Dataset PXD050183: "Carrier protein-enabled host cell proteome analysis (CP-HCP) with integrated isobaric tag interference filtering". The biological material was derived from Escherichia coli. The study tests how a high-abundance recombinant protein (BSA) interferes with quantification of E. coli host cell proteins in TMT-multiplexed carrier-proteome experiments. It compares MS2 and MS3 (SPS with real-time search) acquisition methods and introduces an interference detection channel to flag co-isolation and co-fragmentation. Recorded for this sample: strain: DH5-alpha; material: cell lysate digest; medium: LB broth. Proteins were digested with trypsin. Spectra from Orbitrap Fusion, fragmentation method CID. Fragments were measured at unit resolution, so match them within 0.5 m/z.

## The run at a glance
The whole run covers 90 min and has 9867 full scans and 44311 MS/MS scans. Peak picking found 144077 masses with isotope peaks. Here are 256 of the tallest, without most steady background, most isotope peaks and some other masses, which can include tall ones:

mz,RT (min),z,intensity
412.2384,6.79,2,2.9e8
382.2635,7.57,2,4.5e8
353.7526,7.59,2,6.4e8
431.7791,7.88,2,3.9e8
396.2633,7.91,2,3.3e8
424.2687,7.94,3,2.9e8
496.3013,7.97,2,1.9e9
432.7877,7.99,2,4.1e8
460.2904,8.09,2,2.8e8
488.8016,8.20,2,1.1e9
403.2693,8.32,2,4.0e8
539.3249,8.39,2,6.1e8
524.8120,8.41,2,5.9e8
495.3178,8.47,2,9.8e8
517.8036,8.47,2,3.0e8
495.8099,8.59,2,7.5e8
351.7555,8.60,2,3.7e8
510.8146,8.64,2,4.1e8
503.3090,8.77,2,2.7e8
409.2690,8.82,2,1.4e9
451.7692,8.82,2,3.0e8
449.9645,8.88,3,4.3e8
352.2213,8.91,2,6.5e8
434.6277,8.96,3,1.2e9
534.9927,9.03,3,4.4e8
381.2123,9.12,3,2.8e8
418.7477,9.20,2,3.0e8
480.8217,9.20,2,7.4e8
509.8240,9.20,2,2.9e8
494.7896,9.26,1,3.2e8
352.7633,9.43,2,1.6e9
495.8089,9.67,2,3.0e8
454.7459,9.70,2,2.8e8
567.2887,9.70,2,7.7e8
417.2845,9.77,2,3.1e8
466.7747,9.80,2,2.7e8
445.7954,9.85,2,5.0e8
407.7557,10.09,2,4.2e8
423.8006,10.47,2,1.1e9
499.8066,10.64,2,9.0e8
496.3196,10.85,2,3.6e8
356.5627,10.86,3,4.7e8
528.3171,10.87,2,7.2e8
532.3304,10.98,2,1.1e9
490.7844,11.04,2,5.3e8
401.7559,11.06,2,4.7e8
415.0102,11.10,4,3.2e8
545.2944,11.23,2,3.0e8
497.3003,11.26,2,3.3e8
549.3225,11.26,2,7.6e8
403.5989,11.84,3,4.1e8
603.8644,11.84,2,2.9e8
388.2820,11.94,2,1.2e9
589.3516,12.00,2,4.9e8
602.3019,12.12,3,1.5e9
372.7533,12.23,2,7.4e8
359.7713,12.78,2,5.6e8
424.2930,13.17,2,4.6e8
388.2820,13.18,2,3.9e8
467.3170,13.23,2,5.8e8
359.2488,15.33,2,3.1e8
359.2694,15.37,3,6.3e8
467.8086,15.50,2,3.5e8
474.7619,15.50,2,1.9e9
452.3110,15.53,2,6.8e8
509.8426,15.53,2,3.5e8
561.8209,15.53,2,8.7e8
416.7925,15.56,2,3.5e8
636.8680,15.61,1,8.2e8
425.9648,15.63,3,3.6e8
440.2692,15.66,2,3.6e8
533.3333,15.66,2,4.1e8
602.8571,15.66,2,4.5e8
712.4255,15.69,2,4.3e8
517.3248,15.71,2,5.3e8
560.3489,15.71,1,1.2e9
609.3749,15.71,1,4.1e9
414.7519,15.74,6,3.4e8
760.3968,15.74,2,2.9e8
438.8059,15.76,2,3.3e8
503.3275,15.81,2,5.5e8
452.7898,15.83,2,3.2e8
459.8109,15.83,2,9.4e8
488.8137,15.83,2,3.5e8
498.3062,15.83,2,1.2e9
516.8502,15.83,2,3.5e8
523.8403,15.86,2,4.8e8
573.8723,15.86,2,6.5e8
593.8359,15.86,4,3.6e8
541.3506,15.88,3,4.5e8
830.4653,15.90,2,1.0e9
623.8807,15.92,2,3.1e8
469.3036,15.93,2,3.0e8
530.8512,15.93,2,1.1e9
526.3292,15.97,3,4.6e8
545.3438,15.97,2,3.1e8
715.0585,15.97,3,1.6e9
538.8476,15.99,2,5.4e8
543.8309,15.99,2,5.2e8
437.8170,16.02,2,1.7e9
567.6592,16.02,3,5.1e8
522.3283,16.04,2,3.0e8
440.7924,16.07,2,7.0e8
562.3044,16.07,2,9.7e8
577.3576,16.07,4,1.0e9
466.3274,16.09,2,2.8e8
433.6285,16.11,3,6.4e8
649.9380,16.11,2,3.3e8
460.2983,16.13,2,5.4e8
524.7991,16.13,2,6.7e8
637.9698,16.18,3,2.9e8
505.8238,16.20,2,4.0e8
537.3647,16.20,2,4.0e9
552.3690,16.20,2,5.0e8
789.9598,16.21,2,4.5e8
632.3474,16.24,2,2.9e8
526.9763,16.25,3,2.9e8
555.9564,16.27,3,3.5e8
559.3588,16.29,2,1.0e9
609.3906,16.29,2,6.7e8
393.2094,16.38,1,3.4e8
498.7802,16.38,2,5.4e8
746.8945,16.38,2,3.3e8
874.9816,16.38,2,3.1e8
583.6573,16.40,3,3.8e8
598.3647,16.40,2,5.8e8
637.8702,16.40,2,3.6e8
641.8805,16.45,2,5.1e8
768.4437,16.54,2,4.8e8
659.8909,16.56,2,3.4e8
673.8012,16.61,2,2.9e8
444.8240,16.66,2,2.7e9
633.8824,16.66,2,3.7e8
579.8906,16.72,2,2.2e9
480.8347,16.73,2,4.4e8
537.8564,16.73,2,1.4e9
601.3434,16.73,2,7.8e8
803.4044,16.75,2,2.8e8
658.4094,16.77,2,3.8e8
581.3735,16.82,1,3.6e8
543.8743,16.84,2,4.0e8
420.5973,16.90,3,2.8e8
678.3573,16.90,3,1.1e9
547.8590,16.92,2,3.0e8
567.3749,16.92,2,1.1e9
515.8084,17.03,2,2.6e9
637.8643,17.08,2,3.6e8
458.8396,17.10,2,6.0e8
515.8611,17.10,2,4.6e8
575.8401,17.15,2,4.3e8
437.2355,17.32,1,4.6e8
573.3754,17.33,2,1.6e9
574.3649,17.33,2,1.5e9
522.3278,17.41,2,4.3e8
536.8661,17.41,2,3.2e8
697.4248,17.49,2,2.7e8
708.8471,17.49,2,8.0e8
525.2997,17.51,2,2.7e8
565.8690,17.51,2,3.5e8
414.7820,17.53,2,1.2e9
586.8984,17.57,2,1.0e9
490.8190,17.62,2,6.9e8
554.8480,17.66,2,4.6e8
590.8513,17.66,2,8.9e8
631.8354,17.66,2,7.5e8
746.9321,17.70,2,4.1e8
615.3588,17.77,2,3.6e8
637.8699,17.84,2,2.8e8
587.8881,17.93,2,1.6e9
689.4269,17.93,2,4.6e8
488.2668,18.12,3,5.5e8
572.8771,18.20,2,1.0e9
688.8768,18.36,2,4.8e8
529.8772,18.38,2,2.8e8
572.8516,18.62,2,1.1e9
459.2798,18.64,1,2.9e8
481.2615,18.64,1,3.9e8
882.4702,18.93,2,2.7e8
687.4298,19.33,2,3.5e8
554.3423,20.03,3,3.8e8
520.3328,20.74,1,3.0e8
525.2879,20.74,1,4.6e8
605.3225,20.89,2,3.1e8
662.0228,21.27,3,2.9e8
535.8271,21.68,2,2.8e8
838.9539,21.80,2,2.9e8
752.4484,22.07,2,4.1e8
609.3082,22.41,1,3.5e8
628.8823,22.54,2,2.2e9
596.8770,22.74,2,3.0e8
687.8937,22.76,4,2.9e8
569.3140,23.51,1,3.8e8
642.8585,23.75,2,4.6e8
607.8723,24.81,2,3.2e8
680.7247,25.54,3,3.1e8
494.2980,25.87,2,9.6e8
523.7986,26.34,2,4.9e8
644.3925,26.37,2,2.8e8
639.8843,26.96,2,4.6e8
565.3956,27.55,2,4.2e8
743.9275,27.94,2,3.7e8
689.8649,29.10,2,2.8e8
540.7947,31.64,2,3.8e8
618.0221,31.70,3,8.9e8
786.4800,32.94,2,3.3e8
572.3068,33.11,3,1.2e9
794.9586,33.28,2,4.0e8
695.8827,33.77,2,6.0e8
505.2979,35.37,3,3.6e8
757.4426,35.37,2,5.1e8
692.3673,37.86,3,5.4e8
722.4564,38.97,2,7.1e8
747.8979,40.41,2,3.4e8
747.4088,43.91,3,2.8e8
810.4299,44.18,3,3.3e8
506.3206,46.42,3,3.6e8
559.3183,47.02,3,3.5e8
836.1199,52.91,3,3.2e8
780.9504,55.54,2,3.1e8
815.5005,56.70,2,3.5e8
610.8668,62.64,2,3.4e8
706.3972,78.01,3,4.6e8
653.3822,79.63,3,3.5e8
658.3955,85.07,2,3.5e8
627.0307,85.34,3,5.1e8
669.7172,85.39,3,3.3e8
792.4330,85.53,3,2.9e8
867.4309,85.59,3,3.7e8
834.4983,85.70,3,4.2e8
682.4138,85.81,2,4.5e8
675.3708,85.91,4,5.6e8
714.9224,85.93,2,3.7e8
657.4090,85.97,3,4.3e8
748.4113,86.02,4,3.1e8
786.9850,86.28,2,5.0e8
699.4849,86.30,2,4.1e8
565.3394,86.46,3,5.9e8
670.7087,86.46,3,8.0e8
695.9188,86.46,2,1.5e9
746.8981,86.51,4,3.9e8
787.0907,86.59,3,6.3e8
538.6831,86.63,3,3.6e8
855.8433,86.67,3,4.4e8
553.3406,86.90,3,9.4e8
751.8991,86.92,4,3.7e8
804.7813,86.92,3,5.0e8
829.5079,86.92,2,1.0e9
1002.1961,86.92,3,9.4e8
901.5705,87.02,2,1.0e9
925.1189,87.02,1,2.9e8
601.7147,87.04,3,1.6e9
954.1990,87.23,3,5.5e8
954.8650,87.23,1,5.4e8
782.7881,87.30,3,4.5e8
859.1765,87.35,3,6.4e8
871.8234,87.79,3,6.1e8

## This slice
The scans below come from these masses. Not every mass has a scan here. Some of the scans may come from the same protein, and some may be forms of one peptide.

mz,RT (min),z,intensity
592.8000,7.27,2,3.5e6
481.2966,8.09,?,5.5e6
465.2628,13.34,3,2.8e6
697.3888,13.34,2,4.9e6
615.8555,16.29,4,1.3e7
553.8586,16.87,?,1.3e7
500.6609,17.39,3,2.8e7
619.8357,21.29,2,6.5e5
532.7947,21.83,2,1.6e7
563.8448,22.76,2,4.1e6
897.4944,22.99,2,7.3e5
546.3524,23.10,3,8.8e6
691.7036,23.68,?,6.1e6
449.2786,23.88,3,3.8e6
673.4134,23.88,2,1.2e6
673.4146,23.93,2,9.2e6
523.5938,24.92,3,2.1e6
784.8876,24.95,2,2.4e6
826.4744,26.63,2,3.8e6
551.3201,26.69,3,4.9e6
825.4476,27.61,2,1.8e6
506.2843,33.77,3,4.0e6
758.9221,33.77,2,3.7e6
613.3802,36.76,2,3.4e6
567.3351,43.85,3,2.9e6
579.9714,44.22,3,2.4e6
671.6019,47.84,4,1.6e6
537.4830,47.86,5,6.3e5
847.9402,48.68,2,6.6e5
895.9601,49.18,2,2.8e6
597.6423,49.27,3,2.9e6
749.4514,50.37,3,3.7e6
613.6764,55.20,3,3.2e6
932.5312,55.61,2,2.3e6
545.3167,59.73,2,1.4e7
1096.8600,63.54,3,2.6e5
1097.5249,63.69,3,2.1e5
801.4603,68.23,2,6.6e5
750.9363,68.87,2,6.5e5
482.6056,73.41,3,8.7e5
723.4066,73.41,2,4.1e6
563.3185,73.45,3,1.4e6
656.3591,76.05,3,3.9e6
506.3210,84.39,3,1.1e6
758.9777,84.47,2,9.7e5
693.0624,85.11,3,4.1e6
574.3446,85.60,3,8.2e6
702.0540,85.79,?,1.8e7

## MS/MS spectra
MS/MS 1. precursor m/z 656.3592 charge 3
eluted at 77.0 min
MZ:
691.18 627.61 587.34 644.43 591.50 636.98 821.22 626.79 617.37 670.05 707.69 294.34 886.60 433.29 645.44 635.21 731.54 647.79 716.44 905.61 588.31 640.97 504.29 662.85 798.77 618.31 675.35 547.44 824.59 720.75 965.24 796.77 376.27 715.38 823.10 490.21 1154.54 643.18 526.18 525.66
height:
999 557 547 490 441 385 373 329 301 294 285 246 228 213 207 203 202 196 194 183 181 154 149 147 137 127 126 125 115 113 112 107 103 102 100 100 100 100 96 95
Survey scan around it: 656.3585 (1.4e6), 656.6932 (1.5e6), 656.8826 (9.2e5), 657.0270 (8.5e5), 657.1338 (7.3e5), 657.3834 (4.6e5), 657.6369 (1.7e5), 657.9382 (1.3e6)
Putative IDs:
  [TMT6plex]-FGISEGMVMAAGPGGK[TMT6plex] | 90%
Ion assignments:
294.34,y4++
376.27,y1
433.29,y2
490.21,y3
526.18,b8++
547.44,b3
587.34,y4
588.31,y4 13C
591.50,b9++
626.79,b10++
644.43,y5
645.44,y5 13C
691.18,b12++
715.38,y6
796.77,b15++

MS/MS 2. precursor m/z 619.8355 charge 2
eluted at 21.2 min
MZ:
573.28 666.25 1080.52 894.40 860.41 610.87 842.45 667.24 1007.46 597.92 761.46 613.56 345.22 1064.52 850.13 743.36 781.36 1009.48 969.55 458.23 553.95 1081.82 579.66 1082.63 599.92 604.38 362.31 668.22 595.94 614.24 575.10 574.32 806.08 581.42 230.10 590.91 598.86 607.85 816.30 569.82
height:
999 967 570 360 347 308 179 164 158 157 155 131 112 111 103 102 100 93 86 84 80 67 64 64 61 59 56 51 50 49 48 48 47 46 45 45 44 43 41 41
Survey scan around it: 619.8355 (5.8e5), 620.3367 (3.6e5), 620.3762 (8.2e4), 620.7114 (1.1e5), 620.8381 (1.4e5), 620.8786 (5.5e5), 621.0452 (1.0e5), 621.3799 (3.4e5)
Putative IDs:
  [TMT6plex]-DIDSTVFGR | 99%
Ion assignments:
345.22,b1
458.23,b2
573.28,b3
574.32,b3 13C
610.87,precursor-H2O++
666.25,y6
667.24,y6 13C
743.36,b5-H2O
761.46,b5
781.36,y7
842.45,b6-H2O
860.41,b6
894.40,y8
1007.46,b7
1064.52,b8

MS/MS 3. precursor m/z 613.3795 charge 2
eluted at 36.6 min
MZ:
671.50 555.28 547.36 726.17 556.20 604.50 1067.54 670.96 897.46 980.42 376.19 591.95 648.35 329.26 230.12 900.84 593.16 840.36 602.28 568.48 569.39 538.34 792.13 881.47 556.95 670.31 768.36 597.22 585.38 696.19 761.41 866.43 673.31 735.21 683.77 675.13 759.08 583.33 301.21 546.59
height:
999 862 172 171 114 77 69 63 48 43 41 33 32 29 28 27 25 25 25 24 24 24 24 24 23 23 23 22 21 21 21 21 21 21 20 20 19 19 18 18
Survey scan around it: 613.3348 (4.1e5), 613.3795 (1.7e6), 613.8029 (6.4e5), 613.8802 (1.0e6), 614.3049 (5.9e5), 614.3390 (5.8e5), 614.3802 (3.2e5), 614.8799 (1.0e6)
Putative IDs:
  [TMT6plex]-VGGIDPLIGR | 99%
Ion assignments:
301.21,a1
329.26,b1
555.28,y5
604.50,precursor-H2O++
670.31,y6
671.50,b5
768.36,b6
840.36,y8
881.47,b7
897.46,y9

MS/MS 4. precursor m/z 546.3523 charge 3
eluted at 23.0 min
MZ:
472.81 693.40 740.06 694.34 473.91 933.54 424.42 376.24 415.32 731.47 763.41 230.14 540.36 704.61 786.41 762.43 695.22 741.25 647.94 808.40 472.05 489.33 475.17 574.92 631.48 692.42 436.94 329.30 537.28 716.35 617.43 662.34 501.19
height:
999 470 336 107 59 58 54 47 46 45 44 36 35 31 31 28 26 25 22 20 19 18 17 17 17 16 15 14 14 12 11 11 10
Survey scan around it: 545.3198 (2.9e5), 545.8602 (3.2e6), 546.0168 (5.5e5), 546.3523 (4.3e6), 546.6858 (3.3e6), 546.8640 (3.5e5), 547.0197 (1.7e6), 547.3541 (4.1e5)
Putative IDs:
  [TMT6plex]-LK[TMT6plex]EN[Deamidated]GFIK[TMT6plex] | 98%
Ion assignments:
376.24,y1
415.32,b3++
472.81,b4++
540.36,precursor-H2O+++
647.94,y7++
693.40,y4
694.34,y4 13C
808.40,y5

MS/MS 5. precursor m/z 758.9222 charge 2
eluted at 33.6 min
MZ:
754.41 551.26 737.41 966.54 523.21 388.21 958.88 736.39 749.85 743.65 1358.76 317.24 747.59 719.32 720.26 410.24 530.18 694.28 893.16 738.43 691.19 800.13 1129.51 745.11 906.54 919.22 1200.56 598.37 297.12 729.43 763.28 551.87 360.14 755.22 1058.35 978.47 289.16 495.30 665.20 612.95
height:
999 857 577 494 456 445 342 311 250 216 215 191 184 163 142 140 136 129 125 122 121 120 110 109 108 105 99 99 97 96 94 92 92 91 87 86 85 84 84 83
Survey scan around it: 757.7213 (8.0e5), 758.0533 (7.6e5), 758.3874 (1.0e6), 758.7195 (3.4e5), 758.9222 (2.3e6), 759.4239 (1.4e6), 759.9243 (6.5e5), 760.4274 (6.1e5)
Putative IDs:
  [TMT6plex]-SAYPDPQALIGR | 90%
Ion assignments:
289.16,a1
317.24,b1
360.14,a2
388.21,b2
523.21,a3
551.26,b3
737.41,y7-NH3
738.43,y7-NH3 13C
749.85,precursor-H2O++
754.41,y7
755.22,y7 13C
763.28,b5
966.54,y9
1129.51,y10
1200.56,y11

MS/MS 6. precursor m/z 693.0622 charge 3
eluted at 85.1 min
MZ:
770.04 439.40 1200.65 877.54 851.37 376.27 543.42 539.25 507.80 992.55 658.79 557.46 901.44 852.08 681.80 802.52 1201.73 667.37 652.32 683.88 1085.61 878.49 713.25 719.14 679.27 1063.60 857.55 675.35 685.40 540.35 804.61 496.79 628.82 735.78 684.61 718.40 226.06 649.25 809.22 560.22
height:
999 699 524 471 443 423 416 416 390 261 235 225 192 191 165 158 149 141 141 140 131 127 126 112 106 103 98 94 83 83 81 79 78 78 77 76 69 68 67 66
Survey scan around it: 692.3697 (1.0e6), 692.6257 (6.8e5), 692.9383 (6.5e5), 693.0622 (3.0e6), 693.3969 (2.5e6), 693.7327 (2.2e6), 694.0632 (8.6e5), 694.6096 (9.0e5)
Putative IDs:
  [TMT6plex]-DGVLASELADPQLYK[TMT6plex] | 99%
Ion assignments:
376.27,y1
439.40,y5++
496.79,y6++
507.80,b8++
539.25,y2
540.35,y2 13C
543.42,b9++
649.25,b11++
652.32,y3
667.37,b5-H2O
685.40,b5
713.25,b12++
770.04,b13++
851.37,b14++
877.54,y5
878.49,y5 13C
901.44,b7
992.55,y6
1063.60,y7
1085.61,b9
1200.65,b10
1201.73,b10 13C

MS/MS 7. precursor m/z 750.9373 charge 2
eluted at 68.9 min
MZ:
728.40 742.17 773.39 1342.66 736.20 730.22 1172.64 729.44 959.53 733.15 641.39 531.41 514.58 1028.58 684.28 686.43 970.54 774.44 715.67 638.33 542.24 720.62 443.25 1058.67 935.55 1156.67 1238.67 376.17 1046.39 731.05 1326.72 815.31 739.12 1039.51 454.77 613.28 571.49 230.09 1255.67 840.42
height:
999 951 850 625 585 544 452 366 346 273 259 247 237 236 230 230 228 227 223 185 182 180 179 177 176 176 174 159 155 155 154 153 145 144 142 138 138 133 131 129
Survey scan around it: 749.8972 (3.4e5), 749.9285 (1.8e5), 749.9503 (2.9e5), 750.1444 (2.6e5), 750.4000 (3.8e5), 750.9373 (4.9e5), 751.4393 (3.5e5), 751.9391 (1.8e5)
Putative IDs:
  [TMT6plex]-VNVADIESVVAR | 99%
Ion assignments:
443.25,b2
531.41,y5
542.24,b3
613.28,b4
728.40,b5
729.44,b5 13C
742.17,precursor-H2O++
773.39,y7
774.44,y7 13C
959.53,y9
970.54,b7
1039.51,b8-H2O
1058.67,y10
1156.67,b9
1172.64,y11
1238.67,b10-NH3
1255.67,b10
1326.72,b11

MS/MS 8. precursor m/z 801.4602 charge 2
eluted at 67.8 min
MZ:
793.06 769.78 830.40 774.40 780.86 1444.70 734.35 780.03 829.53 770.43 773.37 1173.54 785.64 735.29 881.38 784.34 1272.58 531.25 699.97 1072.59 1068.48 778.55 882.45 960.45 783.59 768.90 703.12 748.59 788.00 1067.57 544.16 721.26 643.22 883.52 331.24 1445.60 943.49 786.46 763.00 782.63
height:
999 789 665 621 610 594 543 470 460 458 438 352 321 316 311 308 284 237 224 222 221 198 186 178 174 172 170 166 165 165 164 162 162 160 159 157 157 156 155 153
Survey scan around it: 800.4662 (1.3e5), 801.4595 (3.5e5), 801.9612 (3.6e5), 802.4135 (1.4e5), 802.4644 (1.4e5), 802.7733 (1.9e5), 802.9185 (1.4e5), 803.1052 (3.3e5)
Compared with scan 7, this peptide measures about 101.05 Da heavier. The peaks in common include scan 7's y5 and y7. Moved by the same mass: that scan's b2 to 544.16 (b3 here), b3 to 643.22 (b4 here), b5 to 829.53 (b6 here).
Putative IDs:
  [TMT6plex]-TVNVADIESVVAR | 90%
Ion assignments:
331.24,b1
531.25,y5
544.16,b3
643.22,b4
773.37,y7
829.53,b6

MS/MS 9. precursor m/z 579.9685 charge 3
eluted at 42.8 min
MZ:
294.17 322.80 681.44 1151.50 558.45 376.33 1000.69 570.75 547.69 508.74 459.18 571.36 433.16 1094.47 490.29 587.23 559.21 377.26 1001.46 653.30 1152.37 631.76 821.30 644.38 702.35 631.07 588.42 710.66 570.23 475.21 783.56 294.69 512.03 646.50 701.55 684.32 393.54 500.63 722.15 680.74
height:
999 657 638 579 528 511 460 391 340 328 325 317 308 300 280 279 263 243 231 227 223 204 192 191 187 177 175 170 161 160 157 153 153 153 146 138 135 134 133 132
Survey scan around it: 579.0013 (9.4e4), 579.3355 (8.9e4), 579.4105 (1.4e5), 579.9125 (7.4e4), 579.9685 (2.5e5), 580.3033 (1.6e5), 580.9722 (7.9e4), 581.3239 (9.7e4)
Against scan 1, this peptide measures about 229.17 Da lighter. Recurring here: scan 1's y1, y2, y3, y4, y4++ and y5.
Putative IDs:
  FGISEGMVMAAGPGGK[TMT6plex] | 99%
Ion assignments:
294.17,y4++
322.80,y5++
376.33,y1
433.16,y2
459.18,y8++
490.29,y3
508.74,y9++
547.69,b11++
570.23,y4-NH3
587.23,y4
644.38,y5
653.30,b14++
702.35,y13-NH3++ or y13-H2O++
710.66,y13++
722.15,b7
821.30,b8
1094.47,b11
1151.50,b12
1152.37,b12 13C

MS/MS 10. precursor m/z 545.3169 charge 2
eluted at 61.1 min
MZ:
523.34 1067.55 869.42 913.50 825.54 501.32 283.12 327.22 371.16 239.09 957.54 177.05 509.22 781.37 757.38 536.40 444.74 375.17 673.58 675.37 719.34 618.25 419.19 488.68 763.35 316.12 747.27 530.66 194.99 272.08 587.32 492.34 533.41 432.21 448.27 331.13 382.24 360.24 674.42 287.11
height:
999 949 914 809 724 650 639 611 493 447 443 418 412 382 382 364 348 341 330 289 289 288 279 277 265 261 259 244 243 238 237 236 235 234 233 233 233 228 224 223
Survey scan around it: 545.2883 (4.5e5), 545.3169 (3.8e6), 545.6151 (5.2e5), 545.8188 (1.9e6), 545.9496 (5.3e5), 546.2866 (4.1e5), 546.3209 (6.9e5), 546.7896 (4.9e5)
Putative IDs: not identified

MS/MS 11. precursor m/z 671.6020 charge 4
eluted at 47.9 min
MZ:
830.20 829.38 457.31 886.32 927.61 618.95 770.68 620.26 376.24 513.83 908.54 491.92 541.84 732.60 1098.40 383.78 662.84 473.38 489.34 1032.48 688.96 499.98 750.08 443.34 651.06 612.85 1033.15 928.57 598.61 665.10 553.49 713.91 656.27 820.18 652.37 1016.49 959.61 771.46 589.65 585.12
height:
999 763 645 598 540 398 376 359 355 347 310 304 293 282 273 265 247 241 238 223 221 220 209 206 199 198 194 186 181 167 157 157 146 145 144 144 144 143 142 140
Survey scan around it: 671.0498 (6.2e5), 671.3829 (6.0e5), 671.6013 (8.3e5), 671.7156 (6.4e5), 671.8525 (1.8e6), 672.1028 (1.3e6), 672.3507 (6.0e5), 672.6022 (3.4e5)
Putative IDs:
  [TMT6plex]-GHEVNFIC[Carbamidomethyl]ADDAHGTPIMLK[TMT6plex] | 99%
Ion assignments:
376.24,y1
383.78,b5++
457.31,b6++
489.34,y2
499.98,y12+++
513.83,b7++
553.49,y13+++ or b3
618.95,b15+++
620.26,y3
651.06,b16+++
652.37,b4
656.27,y10++
713.91,y11++
732.60,b18+++
829.38,y13++
830.20,y5
886.32,y14++
927.61,b15++
959.61,y15++
1016.49,y16++
1032.48,b17++
1098.40,b18++

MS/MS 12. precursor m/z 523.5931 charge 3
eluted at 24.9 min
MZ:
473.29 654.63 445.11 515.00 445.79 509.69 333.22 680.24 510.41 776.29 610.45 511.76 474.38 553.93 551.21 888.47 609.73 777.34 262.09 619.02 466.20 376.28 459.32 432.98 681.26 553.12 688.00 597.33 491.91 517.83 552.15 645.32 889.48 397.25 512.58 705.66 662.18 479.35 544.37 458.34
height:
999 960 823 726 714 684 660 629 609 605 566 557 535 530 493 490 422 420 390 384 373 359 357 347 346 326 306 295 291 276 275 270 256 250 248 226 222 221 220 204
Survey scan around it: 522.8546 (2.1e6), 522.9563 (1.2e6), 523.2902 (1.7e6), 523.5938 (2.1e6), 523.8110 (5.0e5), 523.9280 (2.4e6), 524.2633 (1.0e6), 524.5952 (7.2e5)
Putative IDs:
  [TMT6plex]-QAESMLESMASR | 99%
Ion assignments:
262.09,y2
333.22,y3
397.25,y7++
445.11,b6++
509.69,b7++
517.83,precursor-H2O+++
544.37,b8-H2O++
551.21,y5
553.12,b8++
597.33,y11-H2O++
619.02,b9++
645.32,b4
654.63,b10++
680.24,y6
681.26,y6 13C
776.29,b5

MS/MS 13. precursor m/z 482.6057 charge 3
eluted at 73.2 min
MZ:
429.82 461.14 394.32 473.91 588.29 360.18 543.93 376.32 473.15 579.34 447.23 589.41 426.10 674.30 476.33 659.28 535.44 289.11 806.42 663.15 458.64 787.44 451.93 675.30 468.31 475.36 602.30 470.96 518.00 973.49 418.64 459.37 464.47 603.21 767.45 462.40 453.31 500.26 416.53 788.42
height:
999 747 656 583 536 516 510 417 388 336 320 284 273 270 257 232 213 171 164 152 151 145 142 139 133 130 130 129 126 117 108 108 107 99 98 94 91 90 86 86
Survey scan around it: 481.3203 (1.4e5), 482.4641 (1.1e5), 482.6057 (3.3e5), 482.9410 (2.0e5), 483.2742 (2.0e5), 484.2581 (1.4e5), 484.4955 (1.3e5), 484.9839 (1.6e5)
Putative IDs:
  [TMT6plex]-EIMALADLANR | 99%
Ion assignments:
289.11,y2
360.18,y3
394.32,b5++
429.82,b6++
473.15,y4
543.93,b8++
579.34,b9++
588.29,y5
659.28,y6
674.30,b4
675.30,b4 13C
787.44,b5
788.42,b5 13C
973.49,b7

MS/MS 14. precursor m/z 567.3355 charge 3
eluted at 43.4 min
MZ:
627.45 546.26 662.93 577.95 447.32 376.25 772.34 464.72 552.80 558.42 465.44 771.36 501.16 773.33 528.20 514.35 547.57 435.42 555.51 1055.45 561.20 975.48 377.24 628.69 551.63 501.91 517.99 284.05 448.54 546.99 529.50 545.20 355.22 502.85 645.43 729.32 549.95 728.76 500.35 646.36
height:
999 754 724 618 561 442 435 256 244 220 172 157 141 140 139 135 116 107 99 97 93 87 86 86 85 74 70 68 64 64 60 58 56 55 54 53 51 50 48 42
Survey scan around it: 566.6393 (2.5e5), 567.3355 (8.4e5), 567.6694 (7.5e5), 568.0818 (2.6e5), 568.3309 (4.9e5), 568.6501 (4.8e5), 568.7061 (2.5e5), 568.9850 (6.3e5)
Putative IDs:
  [TMT6plex]-VDEQAPWVVAK[TMT6plex] | 99%
Ion assignments:
376.25,y1
377.24,y1 13C
435.42,b6++
447.32,y2
464.72,y6++
500.35,y7++
528.20,b7++
545.20,a3
546.26,y3
561.20,precursor-H2O+++
577.95,b8++
627.45,b9++
645.43,y4
662.93,b10++
772.34,b5
773.33,b5 13C
1055.45,b7

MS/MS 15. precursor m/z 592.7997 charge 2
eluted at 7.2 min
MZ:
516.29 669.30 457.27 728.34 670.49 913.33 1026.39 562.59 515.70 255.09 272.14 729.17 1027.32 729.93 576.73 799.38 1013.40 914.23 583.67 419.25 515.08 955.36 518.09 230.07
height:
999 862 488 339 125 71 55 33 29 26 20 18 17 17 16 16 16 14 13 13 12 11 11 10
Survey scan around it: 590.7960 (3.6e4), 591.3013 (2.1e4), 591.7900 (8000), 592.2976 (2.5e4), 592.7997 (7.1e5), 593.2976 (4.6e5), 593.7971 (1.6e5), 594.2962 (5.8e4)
Putative IDs:
  [TMT6plex]-GGGDPDANPR | 85%
Ion assignments:
255.09,y2-NH3
272.14,y2
457.27,y4
516.29,b4
669.30,y6
670.49,y6 13C
728.34,b6
729.17,b6 13C
799.38,b7
913.33,b8
914.23,b8 13C

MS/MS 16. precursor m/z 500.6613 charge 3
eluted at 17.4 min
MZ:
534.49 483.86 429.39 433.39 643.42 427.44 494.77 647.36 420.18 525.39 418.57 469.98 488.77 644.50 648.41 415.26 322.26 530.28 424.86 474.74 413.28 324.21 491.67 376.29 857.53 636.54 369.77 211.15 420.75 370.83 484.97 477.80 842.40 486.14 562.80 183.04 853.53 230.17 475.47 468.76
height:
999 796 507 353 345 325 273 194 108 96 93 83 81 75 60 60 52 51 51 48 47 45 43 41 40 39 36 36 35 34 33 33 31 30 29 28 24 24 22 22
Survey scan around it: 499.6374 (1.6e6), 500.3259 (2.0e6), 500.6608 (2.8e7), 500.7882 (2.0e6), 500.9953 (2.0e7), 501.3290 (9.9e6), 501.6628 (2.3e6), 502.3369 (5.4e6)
Putative IDs:
  [TMT6plex]-EK[TMT6plex]HLTGK[TMT6plex] | 65%
Ion assignments:
324.21,y4++
376.29,y1
418.57,b3-H2O++
427.44,b3++
433.39,y2
483.86,b4++
494.77,precursor-H2O+++
525.39,b5-H2O++
534.49,y3 or b5++
647.36,y4
648.41,y4 13C
853.53,b3

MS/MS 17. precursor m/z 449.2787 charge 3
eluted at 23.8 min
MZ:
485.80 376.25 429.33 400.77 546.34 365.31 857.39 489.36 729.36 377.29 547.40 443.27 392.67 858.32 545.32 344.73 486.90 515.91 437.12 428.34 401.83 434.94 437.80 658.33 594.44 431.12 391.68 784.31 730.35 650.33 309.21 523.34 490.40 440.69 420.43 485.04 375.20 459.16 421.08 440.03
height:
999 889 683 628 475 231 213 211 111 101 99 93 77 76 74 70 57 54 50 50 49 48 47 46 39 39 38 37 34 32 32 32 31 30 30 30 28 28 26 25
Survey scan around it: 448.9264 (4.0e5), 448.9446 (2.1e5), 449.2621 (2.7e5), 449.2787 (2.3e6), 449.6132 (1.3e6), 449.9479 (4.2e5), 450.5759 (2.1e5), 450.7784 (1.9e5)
Putative IDs:
  [TMT6plex]-DALEAAGLK[TMT6plex] | 99%
Ion assignments:
309.21,y4++
344.73,y5++
365.31,b5++
376.25,y1
377.29,y1 13C
400.77,b6++
429.33,b7++
443.27,precursor-H2O+++
485.80,b8++
489.36,y2
490.40,y2 13C
546.34,y3
547.40,y3 13C
658.33,b4
729.36,b5
730.35,b5 13C
857.39,b7
858.32,b7 13C

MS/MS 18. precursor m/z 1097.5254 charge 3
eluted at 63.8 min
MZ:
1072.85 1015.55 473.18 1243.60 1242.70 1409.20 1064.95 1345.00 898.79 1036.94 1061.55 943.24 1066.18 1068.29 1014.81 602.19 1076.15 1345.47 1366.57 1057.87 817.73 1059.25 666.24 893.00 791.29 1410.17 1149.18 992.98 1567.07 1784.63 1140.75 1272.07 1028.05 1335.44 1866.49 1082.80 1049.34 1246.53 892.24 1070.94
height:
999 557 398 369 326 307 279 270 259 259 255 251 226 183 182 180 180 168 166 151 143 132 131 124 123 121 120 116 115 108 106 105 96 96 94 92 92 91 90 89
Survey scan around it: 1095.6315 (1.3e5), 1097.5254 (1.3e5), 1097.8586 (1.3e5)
Putative IDs:
  [TMT6plex]-SPDQYGDN[Deamidated]C[Carbamidomethyl]EVC[Carbamidomethyl]GATYSPTELIEPK[TMT6plex] with an M+1 precursor | 30%
  [TMT6plex]-SPDQ[Deamidated]YGDNC[Carbamidomethyl]EVC[Carbamidomethyl]GATYSPTELIEPK[TMT6plex] with an M+1 precursor | 25%
Ion assignments, taking the likeliest candidate:
473.18,y2
602.19,y3
817.73,y13++
892.24,b14++
943.24,b15++
1015.55,b16-H2O++
1068.29,b17++
1242.70,y9
1335.44,b22-H2O++
1345.00,b22++
1409.20,b23++

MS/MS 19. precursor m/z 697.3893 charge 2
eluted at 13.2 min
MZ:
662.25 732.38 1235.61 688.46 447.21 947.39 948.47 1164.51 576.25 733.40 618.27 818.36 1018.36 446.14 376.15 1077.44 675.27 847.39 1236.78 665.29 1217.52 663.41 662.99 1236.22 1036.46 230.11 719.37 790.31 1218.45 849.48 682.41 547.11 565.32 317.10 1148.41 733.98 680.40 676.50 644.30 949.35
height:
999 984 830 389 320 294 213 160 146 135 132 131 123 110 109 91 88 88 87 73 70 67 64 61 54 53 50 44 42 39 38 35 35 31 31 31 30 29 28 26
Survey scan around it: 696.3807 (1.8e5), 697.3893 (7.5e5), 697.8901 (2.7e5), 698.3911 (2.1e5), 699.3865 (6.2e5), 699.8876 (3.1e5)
Putative IDs:
  [TMT6plex]-SETDGVEAK[TMT6plex] | 99%
Ion assignments:
317.10,b1
376.15,y1
446.14,b2
447.21,y2
547.11,b3
576.25,y3
644.30,b4-H2O
662.25,b4
675.27,y4
688.46,precursor-H2O++
719.37,b5
732.38,y5
733.40,y5 13C
790.31,a6
818.36,b6
847.39,y6
947.39,b7
948.47,y7
949.35,y7 13C
1018.36,b8
1077.44,y8

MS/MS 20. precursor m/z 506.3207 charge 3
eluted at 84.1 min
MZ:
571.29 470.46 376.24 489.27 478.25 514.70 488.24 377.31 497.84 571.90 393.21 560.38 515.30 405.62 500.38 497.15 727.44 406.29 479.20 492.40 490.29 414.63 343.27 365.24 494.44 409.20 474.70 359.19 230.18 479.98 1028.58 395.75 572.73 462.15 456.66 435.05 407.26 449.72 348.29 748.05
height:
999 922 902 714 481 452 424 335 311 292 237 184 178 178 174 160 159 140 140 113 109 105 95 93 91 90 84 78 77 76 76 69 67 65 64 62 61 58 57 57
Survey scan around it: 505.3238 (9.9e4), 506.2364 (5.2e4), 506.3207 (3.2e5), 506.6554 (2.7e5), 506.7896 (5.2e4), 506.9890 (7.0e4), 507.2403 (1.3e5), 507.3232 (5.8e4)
Putative IDs:
  [TMT6plex]-AIEALTEAIK[TMT6plex] | 98%
Ion assignments:
359.19,y1-NH3
376.24,y1
395.75,y5++
414.63,b6++
470.46,b7-H2O++
488.24,y7++
489.27,y2
490.29,y2 13C
500.38,precursor-H2O+++
514.70,b8++
560.38,y3
571.29,b9++
727.44,b5
1028.58,b8

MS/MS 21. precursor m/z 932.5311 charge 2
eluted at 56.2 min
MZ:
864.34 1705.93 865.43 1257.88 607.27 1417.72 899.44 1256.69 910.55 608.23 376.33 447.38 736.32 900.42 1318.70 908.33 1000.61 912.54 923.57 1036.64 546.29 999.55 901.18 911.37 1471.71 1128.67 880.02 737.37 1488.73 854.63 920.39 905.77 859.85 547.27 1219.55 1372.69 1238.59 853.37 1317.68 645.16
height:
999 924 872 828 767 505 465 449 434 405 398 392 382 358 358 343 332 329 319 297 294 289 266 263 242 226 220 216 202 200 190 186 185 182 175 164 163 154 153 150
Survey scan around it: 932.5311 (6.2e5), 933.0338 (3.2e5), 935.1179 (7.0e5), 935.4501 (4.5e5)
Relative to scan 14, this peptide measures about 164.06 Da heavier. The peaks in common include that scan's y1, y2, y3 and y4. Shifted by that mass: that scan's b7 to 1219.55 (b8 here).
Putative IDs:
  [TMT6plex]-YVDEQ[Deamidated]APWVVAK[TMT6plex] | 90%
Ion assignments:
376.33,y1
447.38,y2
546.29,y3
607.27,b3
608.23,b3 13C
645.16,y4
736.32,b4
737.37,b4 13C
923.57,precursor-H2O++
999.55,y7
1128.67,y8
1219.55,b8
1257.88,y9
1318.70,b9
1372.69,y10
1417.72,b10
1471.71,y11 or b11-NH3
1488.73,b11

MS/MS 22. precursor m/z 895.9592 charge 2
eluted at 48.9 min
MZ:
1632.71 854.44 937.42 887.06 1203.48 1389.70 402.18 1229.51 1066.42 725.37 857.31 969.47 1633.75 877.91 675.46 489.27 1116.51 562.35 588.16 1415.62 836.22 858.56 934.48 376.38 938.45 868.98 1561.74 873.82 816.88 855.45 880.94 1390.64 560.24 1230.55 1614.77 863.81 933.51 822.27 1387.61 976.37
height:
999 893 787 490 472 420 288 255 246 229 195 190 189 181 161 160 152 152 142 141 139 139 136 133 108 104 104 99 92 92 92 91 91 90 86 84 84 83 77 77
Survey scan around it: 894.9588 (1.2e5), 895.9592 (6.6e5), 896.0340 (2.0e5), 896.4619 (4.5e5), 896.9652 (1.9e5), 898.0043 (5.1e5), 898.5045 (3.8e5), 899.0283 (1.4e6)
Putative IDs:
  [TMT6plex]-GDSVSFDEYWK[TMT6plex] | 99%
Ion assignments:
376.38,y1
402.18,b2
489.27,b3
560.24,a4
562.35,y2
588.16,b4
675.46,b5
725.37,y3
822.27,b6
854.44,y4
855.45,y4 13C
887.06,precursor-H2O++
937.42,b7
938.45,b7 13C
969.47,y5
1066.42,b8
1116.51,y6
1203.48,y7
1229.51,b9
1230.55,b9 13C
1387.61,a10
1389.70,y9
1390.64,y9 13C
1415.62,b10

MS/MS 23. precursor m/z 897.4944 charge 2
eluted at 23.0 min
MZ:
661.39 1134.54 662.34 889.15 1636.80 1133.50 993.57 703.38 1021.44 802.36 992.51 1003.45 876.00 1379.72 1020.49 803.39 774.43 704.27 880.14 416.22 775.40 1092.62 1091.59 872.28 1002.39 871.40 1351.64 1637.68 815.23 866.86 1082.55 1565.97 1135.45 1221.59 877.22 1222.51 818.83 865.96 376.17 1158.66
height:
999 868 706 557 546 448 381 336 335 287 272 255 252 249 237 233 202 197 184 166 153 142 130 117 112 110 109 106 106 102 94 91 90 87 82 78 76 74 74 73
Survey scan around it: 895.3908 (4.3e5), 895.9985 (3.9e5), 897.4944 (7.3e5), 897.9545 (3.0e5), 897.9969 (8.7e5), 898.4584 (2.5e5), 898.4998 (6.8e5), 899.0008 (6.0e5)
Putative IDs:
  [TMT6plex]-ADSAEVSMIPSTK[TMT6plex] | 99%
Ion assignments:
376.17,y1
416.22,b2
661.39,y4
703.38,b5
704.27,b5 13C
774.43,y5
802.36,b6
871.40,b7-H2O
992.51,y7
1002.39,b8-H2O
1003.45,b8-NH3
1020.49,b8
1091.59,y8
1133.50,b9

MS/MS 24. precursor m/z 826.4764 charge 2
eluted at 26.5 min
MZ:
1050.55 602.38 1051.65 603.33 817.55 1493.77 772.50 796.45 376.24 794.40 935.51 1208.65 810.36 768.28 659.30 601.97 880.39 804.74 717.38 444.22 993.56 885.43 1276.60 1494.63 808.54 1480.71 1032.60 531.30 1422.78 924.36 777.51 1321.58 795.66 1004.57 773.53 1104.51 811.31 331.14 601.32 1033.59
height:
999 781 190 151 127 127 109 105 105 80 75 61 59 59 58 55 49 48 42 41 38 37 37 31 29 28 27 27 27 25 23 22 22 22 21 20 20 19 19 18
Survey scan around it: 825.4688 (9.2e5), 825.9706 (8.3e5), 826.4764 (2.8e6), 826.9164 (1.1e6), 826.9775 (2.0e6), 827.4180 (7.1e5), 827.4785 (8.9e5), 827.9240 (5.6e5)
Putative IDs:
  [TMT6plex]-TISQLYDPEK[TMT6plex] | 99%
Ion assignments:
331.14,b1
376.24,y1
444.22,b2
531.30,b3
602.38,y3
603.33,y3 13C
659.30,b4
717.38,y4
772.50,b5
773.53,b5 13C
817.55,precursor-H2O++
880.39,y5
935.51,b6
993.56,y6
1032.60,b7-H2O
1050.55,b7
1051.65,b7 13C
1104.51,y7-NH3
1208.65,y8
1276.60,b9
1321.58,y9

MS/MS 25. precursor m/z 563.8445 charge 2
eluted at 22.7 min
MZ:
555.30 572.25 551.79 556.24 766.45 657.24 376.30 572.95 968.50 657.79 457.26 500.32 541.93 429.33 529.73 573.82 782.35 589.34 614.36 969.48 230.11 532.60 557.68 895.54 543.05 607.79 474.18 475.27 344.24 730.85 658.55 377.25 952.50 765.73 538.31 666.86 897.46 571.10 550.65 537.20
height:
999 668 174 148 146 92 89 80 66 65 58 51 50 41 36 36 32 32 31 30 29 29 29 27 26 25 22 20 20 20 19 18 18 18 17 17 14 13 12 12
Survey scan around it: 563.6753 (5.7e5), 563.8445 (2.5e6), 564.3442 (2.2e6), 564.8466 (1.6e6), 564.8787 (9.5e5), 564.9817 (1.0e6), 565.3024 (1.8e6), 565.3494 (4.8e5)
Compared with scan 3, this peptide measures about 99.07 Da lighter. The peaks in common include scan 3's y5. Shifted by that mass: scan 3's b5 to 572.25 (b4 here), b7 to 782.35 (b6 here).
Putative IDs:
  [TMT6plex]-GGIDPLIGR | 99%
Ion assignments:
344.24,b2
429.33,a3
457.26,b3
555.30,y5
556.24,y5 13C
572.25,b4
766.45,y7-NH3
782.35,b6
895.54,b7
952.50,b8

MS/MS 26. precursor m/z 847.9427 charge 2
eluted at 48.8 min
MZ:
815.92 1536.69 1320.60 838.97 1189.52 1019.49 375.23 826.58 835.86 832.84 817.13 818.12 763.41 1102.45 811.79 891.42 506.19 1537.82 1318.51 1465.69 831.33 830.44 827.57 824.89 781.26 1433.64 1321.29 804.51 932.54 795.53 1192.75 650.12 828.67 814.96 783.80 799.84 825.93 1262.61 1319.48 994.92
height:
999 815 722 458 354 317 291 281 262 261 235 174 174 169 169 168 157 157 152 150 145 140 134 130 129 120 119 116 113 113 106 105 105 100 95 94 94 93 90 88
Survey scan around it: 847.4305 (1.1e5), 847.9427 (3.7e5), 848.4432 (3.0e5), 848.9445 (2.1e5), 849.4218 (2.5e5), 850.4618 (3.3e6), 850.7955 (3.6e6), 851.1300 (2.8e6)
Putative IDs:
  [TMT6plex]-FESGLQQWDISR | 99%
Ion assignments:
375.23,y3
506.19,b2
763.41,b5
838.97,precursor-H2O++
891.42,b6
932.54,y7
1019.49,b7
1102.45,y9
1189.52,y10
1318.51,y11
1319.48,y11 13C
1320.60,b9
1433.64,b10

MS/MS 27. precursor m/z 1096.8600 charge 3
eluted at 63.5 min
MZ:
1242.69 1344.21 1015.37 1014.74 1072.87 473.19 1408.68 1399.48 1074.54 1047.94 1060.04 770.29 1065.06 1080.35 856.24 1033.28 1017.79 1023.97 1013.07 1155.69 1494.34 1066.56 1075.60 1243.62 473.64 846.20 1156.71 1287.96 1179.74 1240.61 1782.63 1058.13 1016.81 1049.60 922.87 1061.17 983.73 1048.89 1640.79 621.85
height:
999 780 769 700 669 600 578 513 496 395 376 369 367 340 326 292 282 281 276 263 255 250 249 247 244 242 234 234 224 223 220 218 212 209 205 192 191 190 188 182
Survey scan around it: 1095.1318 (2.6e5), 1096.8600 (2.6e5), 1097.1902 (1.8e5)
Putative IDs:
  [TMT6plex]-SPDQYGDNC[Carbamidomethyl]EVC[Carbamidomethyl]GATYSPTELIEPK[TMT6plex] | 90%
Ion assignments:
473.19,y2
621.85,y9++
856.24,b13++
1023.97,b16++
1155.69,y8
1156.71,y8 13C
1242.69,y9
1243.62,y9 13C
1287.96,b21++
1344.21,b22++
1399.48,b23-H2O++
1408.68,b23++
1782.63,b14

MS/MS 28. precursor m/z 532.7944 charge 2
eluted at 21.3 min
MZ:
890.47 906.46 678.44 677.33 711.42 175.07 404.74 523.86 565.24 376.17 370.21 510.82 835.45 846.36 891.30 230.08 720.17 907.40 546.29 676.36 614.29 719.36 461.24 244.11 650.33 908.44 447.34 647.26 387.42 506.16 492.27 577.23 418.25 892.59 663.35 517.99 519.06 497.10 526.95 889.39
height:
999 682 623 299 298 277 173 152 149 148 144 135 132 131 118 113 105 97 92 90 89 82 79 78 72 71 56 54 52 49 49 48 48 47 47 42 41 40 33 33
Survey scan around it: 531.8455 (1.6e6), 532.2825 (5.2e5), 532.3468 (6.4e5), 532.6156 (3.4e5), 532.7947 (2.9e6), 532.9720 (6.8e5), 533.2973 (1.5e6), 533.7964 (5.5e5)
Putative IDs:
  [TMT6plex]-GMFLPDR | 85%
Ion assignments:
175.07,y1
370.21,y3-NH3
387.42,y3
418.25,b2
523.86,precursor-H2O++
565.24,b3
647.26,y5
650.33,a4
678.44,b4
890.47,b6
891.30,b6 13C

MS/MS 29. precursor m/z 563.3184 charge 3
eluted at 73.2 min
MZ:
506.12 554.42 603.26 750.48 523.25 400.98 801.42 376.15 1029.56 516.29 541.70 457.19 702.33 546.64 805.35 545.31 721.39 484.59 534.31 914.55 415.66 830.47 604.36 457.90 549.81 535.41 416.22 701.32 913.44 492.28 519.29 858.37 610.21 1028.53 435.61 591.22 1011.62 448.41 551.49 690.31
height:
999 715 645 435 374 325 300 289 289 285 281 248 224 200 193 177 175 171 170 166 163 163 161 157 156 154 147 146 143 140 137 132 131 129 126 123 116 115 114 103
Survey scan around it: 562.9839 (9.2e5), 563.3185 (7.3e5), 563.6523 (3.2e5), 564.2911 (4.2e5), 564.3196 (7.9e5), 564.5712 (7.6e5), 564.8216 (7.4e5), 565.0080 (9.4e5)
Putative IDs: not identified

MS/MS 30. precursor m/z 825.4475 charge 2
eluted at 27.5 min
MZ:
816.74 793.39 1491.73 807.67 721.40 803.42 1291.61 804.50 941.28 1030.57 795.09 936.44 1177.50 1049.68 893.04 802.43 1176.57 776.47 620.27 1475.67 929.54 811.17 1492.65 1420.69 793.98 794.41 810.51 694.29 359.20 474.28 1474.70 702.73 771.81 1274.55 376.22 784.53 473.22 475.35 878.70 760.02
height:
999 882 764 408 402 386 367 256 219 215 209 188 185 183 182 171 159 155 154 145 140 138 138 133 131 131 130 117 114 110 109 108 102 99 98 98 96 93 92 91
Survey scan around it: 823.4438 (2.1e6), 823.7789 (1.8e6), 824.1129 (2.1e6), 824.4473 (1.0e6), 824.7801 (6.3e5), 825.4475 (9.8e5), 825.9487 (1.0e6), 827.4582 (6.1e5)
Putative IDs:
  [TMT6plex]-ENFTTNLNQLAR | 99%
Ion assignments:
359.20,b1 or y3
473.22,b2
620.27,b3
721.40,b4
816.74,precursor-H2O++
929.54,y8
936.44,b6
1030.57,y9
1177.50,y10
1274.55,b9-NH3
1291.61,y11
1475.67,b11

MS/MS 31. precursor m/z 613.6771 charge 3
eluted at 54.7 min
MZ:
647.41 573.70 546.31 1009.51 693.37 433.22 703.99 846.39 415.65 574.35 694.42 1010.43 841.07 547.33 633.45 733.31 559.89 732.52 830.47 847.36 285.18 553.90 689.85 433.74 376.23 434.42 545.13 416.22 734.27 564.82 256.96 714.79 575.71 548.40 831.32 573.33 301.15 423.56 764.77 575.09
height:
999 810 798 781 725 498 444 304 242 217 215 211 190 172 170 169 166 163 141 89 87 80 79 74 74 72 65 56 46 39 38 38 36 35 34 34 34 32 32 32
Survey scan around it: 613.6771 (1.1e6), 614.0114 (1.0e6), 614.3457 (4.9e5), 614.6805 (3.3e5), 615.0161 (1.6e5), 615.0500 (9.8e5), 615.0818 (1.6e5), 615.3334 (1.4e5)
Putative IDs:
  [TMT6plex]-DSTAELYHFIGK[TMT6plex] | 99%
Ion assignments:
376.23,y1
433.22,y2
546.31,y3
547.33,y3 13C
553.90,y7++
564.82,b8-H2O++
573.70,b8++
647.41,b9++
693.37,y4
694.42,y4 13C
703.99,b10++
732.52,b11++
733.31,b5
734.27,b5 13C
830.47,y5
831.32,y5 13C
846.39,b6
847.36,b6 13C
1009.51,b7
1010.43,b7 13C

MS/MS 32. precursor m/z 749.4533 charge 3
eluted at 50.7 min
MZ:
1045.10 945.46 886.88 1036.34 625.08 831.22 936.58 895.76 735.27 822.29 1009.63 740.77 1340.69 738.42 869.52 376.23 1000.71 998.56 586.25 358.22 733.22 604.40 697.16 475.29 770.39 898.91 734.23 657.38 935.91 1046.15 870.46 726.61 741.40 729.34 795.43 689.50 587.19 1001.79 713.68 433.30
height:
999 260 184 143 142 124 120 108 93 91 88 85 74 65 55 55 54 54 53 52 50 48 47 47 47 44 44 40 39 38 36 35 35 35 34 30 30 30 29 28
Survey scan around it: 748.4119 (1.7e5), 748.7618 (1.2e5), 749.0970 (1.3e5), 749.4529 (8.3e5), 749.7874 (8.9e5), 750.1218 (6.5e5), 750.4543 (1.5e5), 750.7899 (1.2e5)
Putative IDs:
  [TMT6plex]-QVEALVEASK[TMT6plex]EEVK[TMT6plex] | 99%
Ion assignments:
376.23,y1
475.29,y2
604.40,y3
625.08,y7++
657.38,b4
689.50,y8++
770.39,b5
795.43,y10++
822.29,b11++ or y11-H2O++
831.22,y11++
869.52,b6
870.46,b6 13C
895.76,y12++
945.46,y13++
998.56,b7

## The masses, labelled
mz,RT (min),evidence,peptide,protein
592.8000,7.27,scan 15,[TMT6plex]-GGGDPDANPR,yebC
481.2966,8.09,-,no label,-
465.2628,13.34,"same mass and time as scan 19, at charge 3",[TMT6plex]-SETDGVEAK[TMT6plex],yciE
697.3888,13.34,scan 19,[TMT6plex]-SETDGVEAK[TMT6plex],yciE
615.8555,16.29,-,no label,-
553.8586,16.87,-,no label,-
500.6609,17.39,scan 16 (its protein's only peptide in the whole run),[TMT6plex]-EK[TMT6plex]HLTGK[TMT6plex] (uncertain),"Transposase (A0AAN1ACP1), if the peptide is right (rests on one peptide)"
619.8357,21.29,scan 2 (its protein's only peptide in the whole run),[TMT6plex]-DIDSTVFGR,msrC (rests on one peptide)
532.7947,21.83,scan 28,[TMT6plex]-GMFLPDR,metG
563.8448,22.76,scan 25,[TMT6plex]-GGIDPLIGR,clpA
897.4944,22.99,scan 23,[TMT6plex]-ADSAEVSMIPSTK[TMT6plex],yebC
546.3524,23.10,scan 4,[TMT6plex]-LK[TMT6plex]EN[Deamidated]GFIK[TMT6plex],metG
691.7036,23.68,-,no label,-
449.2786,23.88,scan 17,[TMT6plex]-DALEAAGLK[TMT6plex],yebC
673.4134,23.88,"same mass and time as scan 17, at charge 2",[TMT6plex]-DALEAAGLK[TMT6plex],yebC
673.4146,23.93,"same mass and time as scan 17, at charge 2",[TMT6plex]-DALEAAGLK[TMT6plex],yebC
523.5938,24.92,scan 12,[TMT6plex]-QAESMLESMASR,yciE
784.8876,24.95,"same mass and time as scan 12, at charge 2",[TMT6plex]-QAESMLESMASR,yciE
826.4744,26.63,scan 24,[TMT6plex]-TISQLYDPEK[TMT6plex],metG
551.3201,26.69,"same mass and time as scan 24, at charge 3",[TMT6plex]-TISQLYDPEK[TMT6plex],metG
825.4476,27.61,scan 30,[TMT6plex]-ENFTTNLNQLAR,clpA
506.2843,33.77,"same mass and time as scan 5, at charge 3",[TMT6plex]-SAYPDPQALIGR,metG
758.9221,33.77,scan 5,[TMT6plex]-SAYPDPQALIGR,metG
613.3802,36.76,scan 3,[TMT6plex]-VGGIDPLIGR,clpA
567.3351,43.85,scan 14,[TMT6plex]-VDEQAPWVVAK[TMT6plex],metG
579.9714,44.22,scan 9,FGISEGMVMAAGPGGK[TMT6plex],metG
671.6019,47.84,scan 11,[TMT6plex]-GHEVNFIC[Carbamidomethyl]ADDAHGTPIMLK[TMT6plex],metG
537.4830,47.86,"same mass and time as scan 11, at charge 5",[TMT6plex]-GHEVNFIC[Carbamidomethyl]ADDAHGTPIMLK[TMT6plex],metG
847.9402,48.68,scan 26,[TMT6plex]-FESGLQQWDISR,metG
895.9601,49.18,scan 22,[TMT6plex]-GDSVSFDEYWK[TMT6plex],metG
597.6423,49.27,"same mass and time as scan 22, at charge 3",[TMT6plex]-GDSVSFDEYWK[TMT6plex],metG
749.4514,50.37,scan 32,[TMT6plex]-QVEALVEASK[TMT6plex]EEVK[TMT6plex],metG
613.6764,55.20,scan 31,[TMT6plex]-DSTAELYHFIGK[TMT6plex],metG
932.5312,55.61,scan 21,[TMT6plex]-YVDEQ[Deamidated]APWVVAK[TMT6plex],metG
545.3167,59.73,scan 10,no label,-
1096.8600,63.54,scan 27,[TMT6plex]-SPDQYGDNC[Carbamidomethyl]EVC[Carbamidomethyl]GATYSPTELIEPK[TMT6plex],metG
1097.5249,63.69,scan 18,[TMT6plex]-SPDQYGDN[Deamidated]C[Carbamidomethyl]EVC[Carbamidomethyl]GATYSPTELIEPK[TMT6plex] with an M+1 precursor (only a guess),"metG, if the peptide is right"
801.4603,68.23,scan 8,[TMT6plex]-TVNVADIESVVAR,clpA
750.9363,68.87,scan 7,[TMT6plex]-VNVADIESVVAR,clpA
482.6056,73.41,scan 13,[TMT6plex]-EIMALADLANR,metG
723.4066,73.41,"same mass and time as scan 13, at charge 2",[TMT6plex]-EIMALADLANR,metG
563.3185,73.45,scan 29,no label,-
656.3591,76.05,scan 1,[TMT6plex]-FGISEGMVMAAGPGGK[TMT6plex],metG
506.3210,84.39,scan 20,[TMT6plex]-AIEALTEAIK[TMT6plex],clpA
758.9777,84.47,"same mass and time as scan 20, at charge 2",[TMT6plex]-AIEALTEAIK[TMT6plex],clpA
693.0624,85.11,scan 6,[TMT6plex]-DGVLASELADPQLYK[TMT6plex],metG
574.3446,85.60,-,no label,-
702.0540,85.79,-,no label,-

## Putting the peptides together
- Scans 1, 4, 5, 6, 9, 11, 13, 14, 21, 22, 24, 26, 27, 28, 31 and 32: 15 peptides of Methionine--tRNA ligase (metG, Q8X7E7). These scans cover residues 43-62, 114-121, 124-140, 151-175, 223-234, 273-283, 285-296, 406-420, 444-466, 539-552, 618-629 and 644-659 of its 677 residues. Scan 18 may belong here too.
- Scans 3, 7, 8, 20, 25 and 30: 6 peptides of ATP-dependent Clp protease ATP-binding subunit ClpA (clpA, P0ABI1). These scans cover residues 170-191, 420-432 and 466-475 of its 758 residues.
- Scans 12 and 19: 2 peptides of Protein YciE (yciE, P21363). These scans cover residues 20-31 and 159-167 of its 168 residues.
- Scans 15, 17 and 23: 3 peptides of Probable transcriptional regulatory protein YebC (yebC, P67176). These scans cover residues 39-48 and 184-205 of its 246 residues.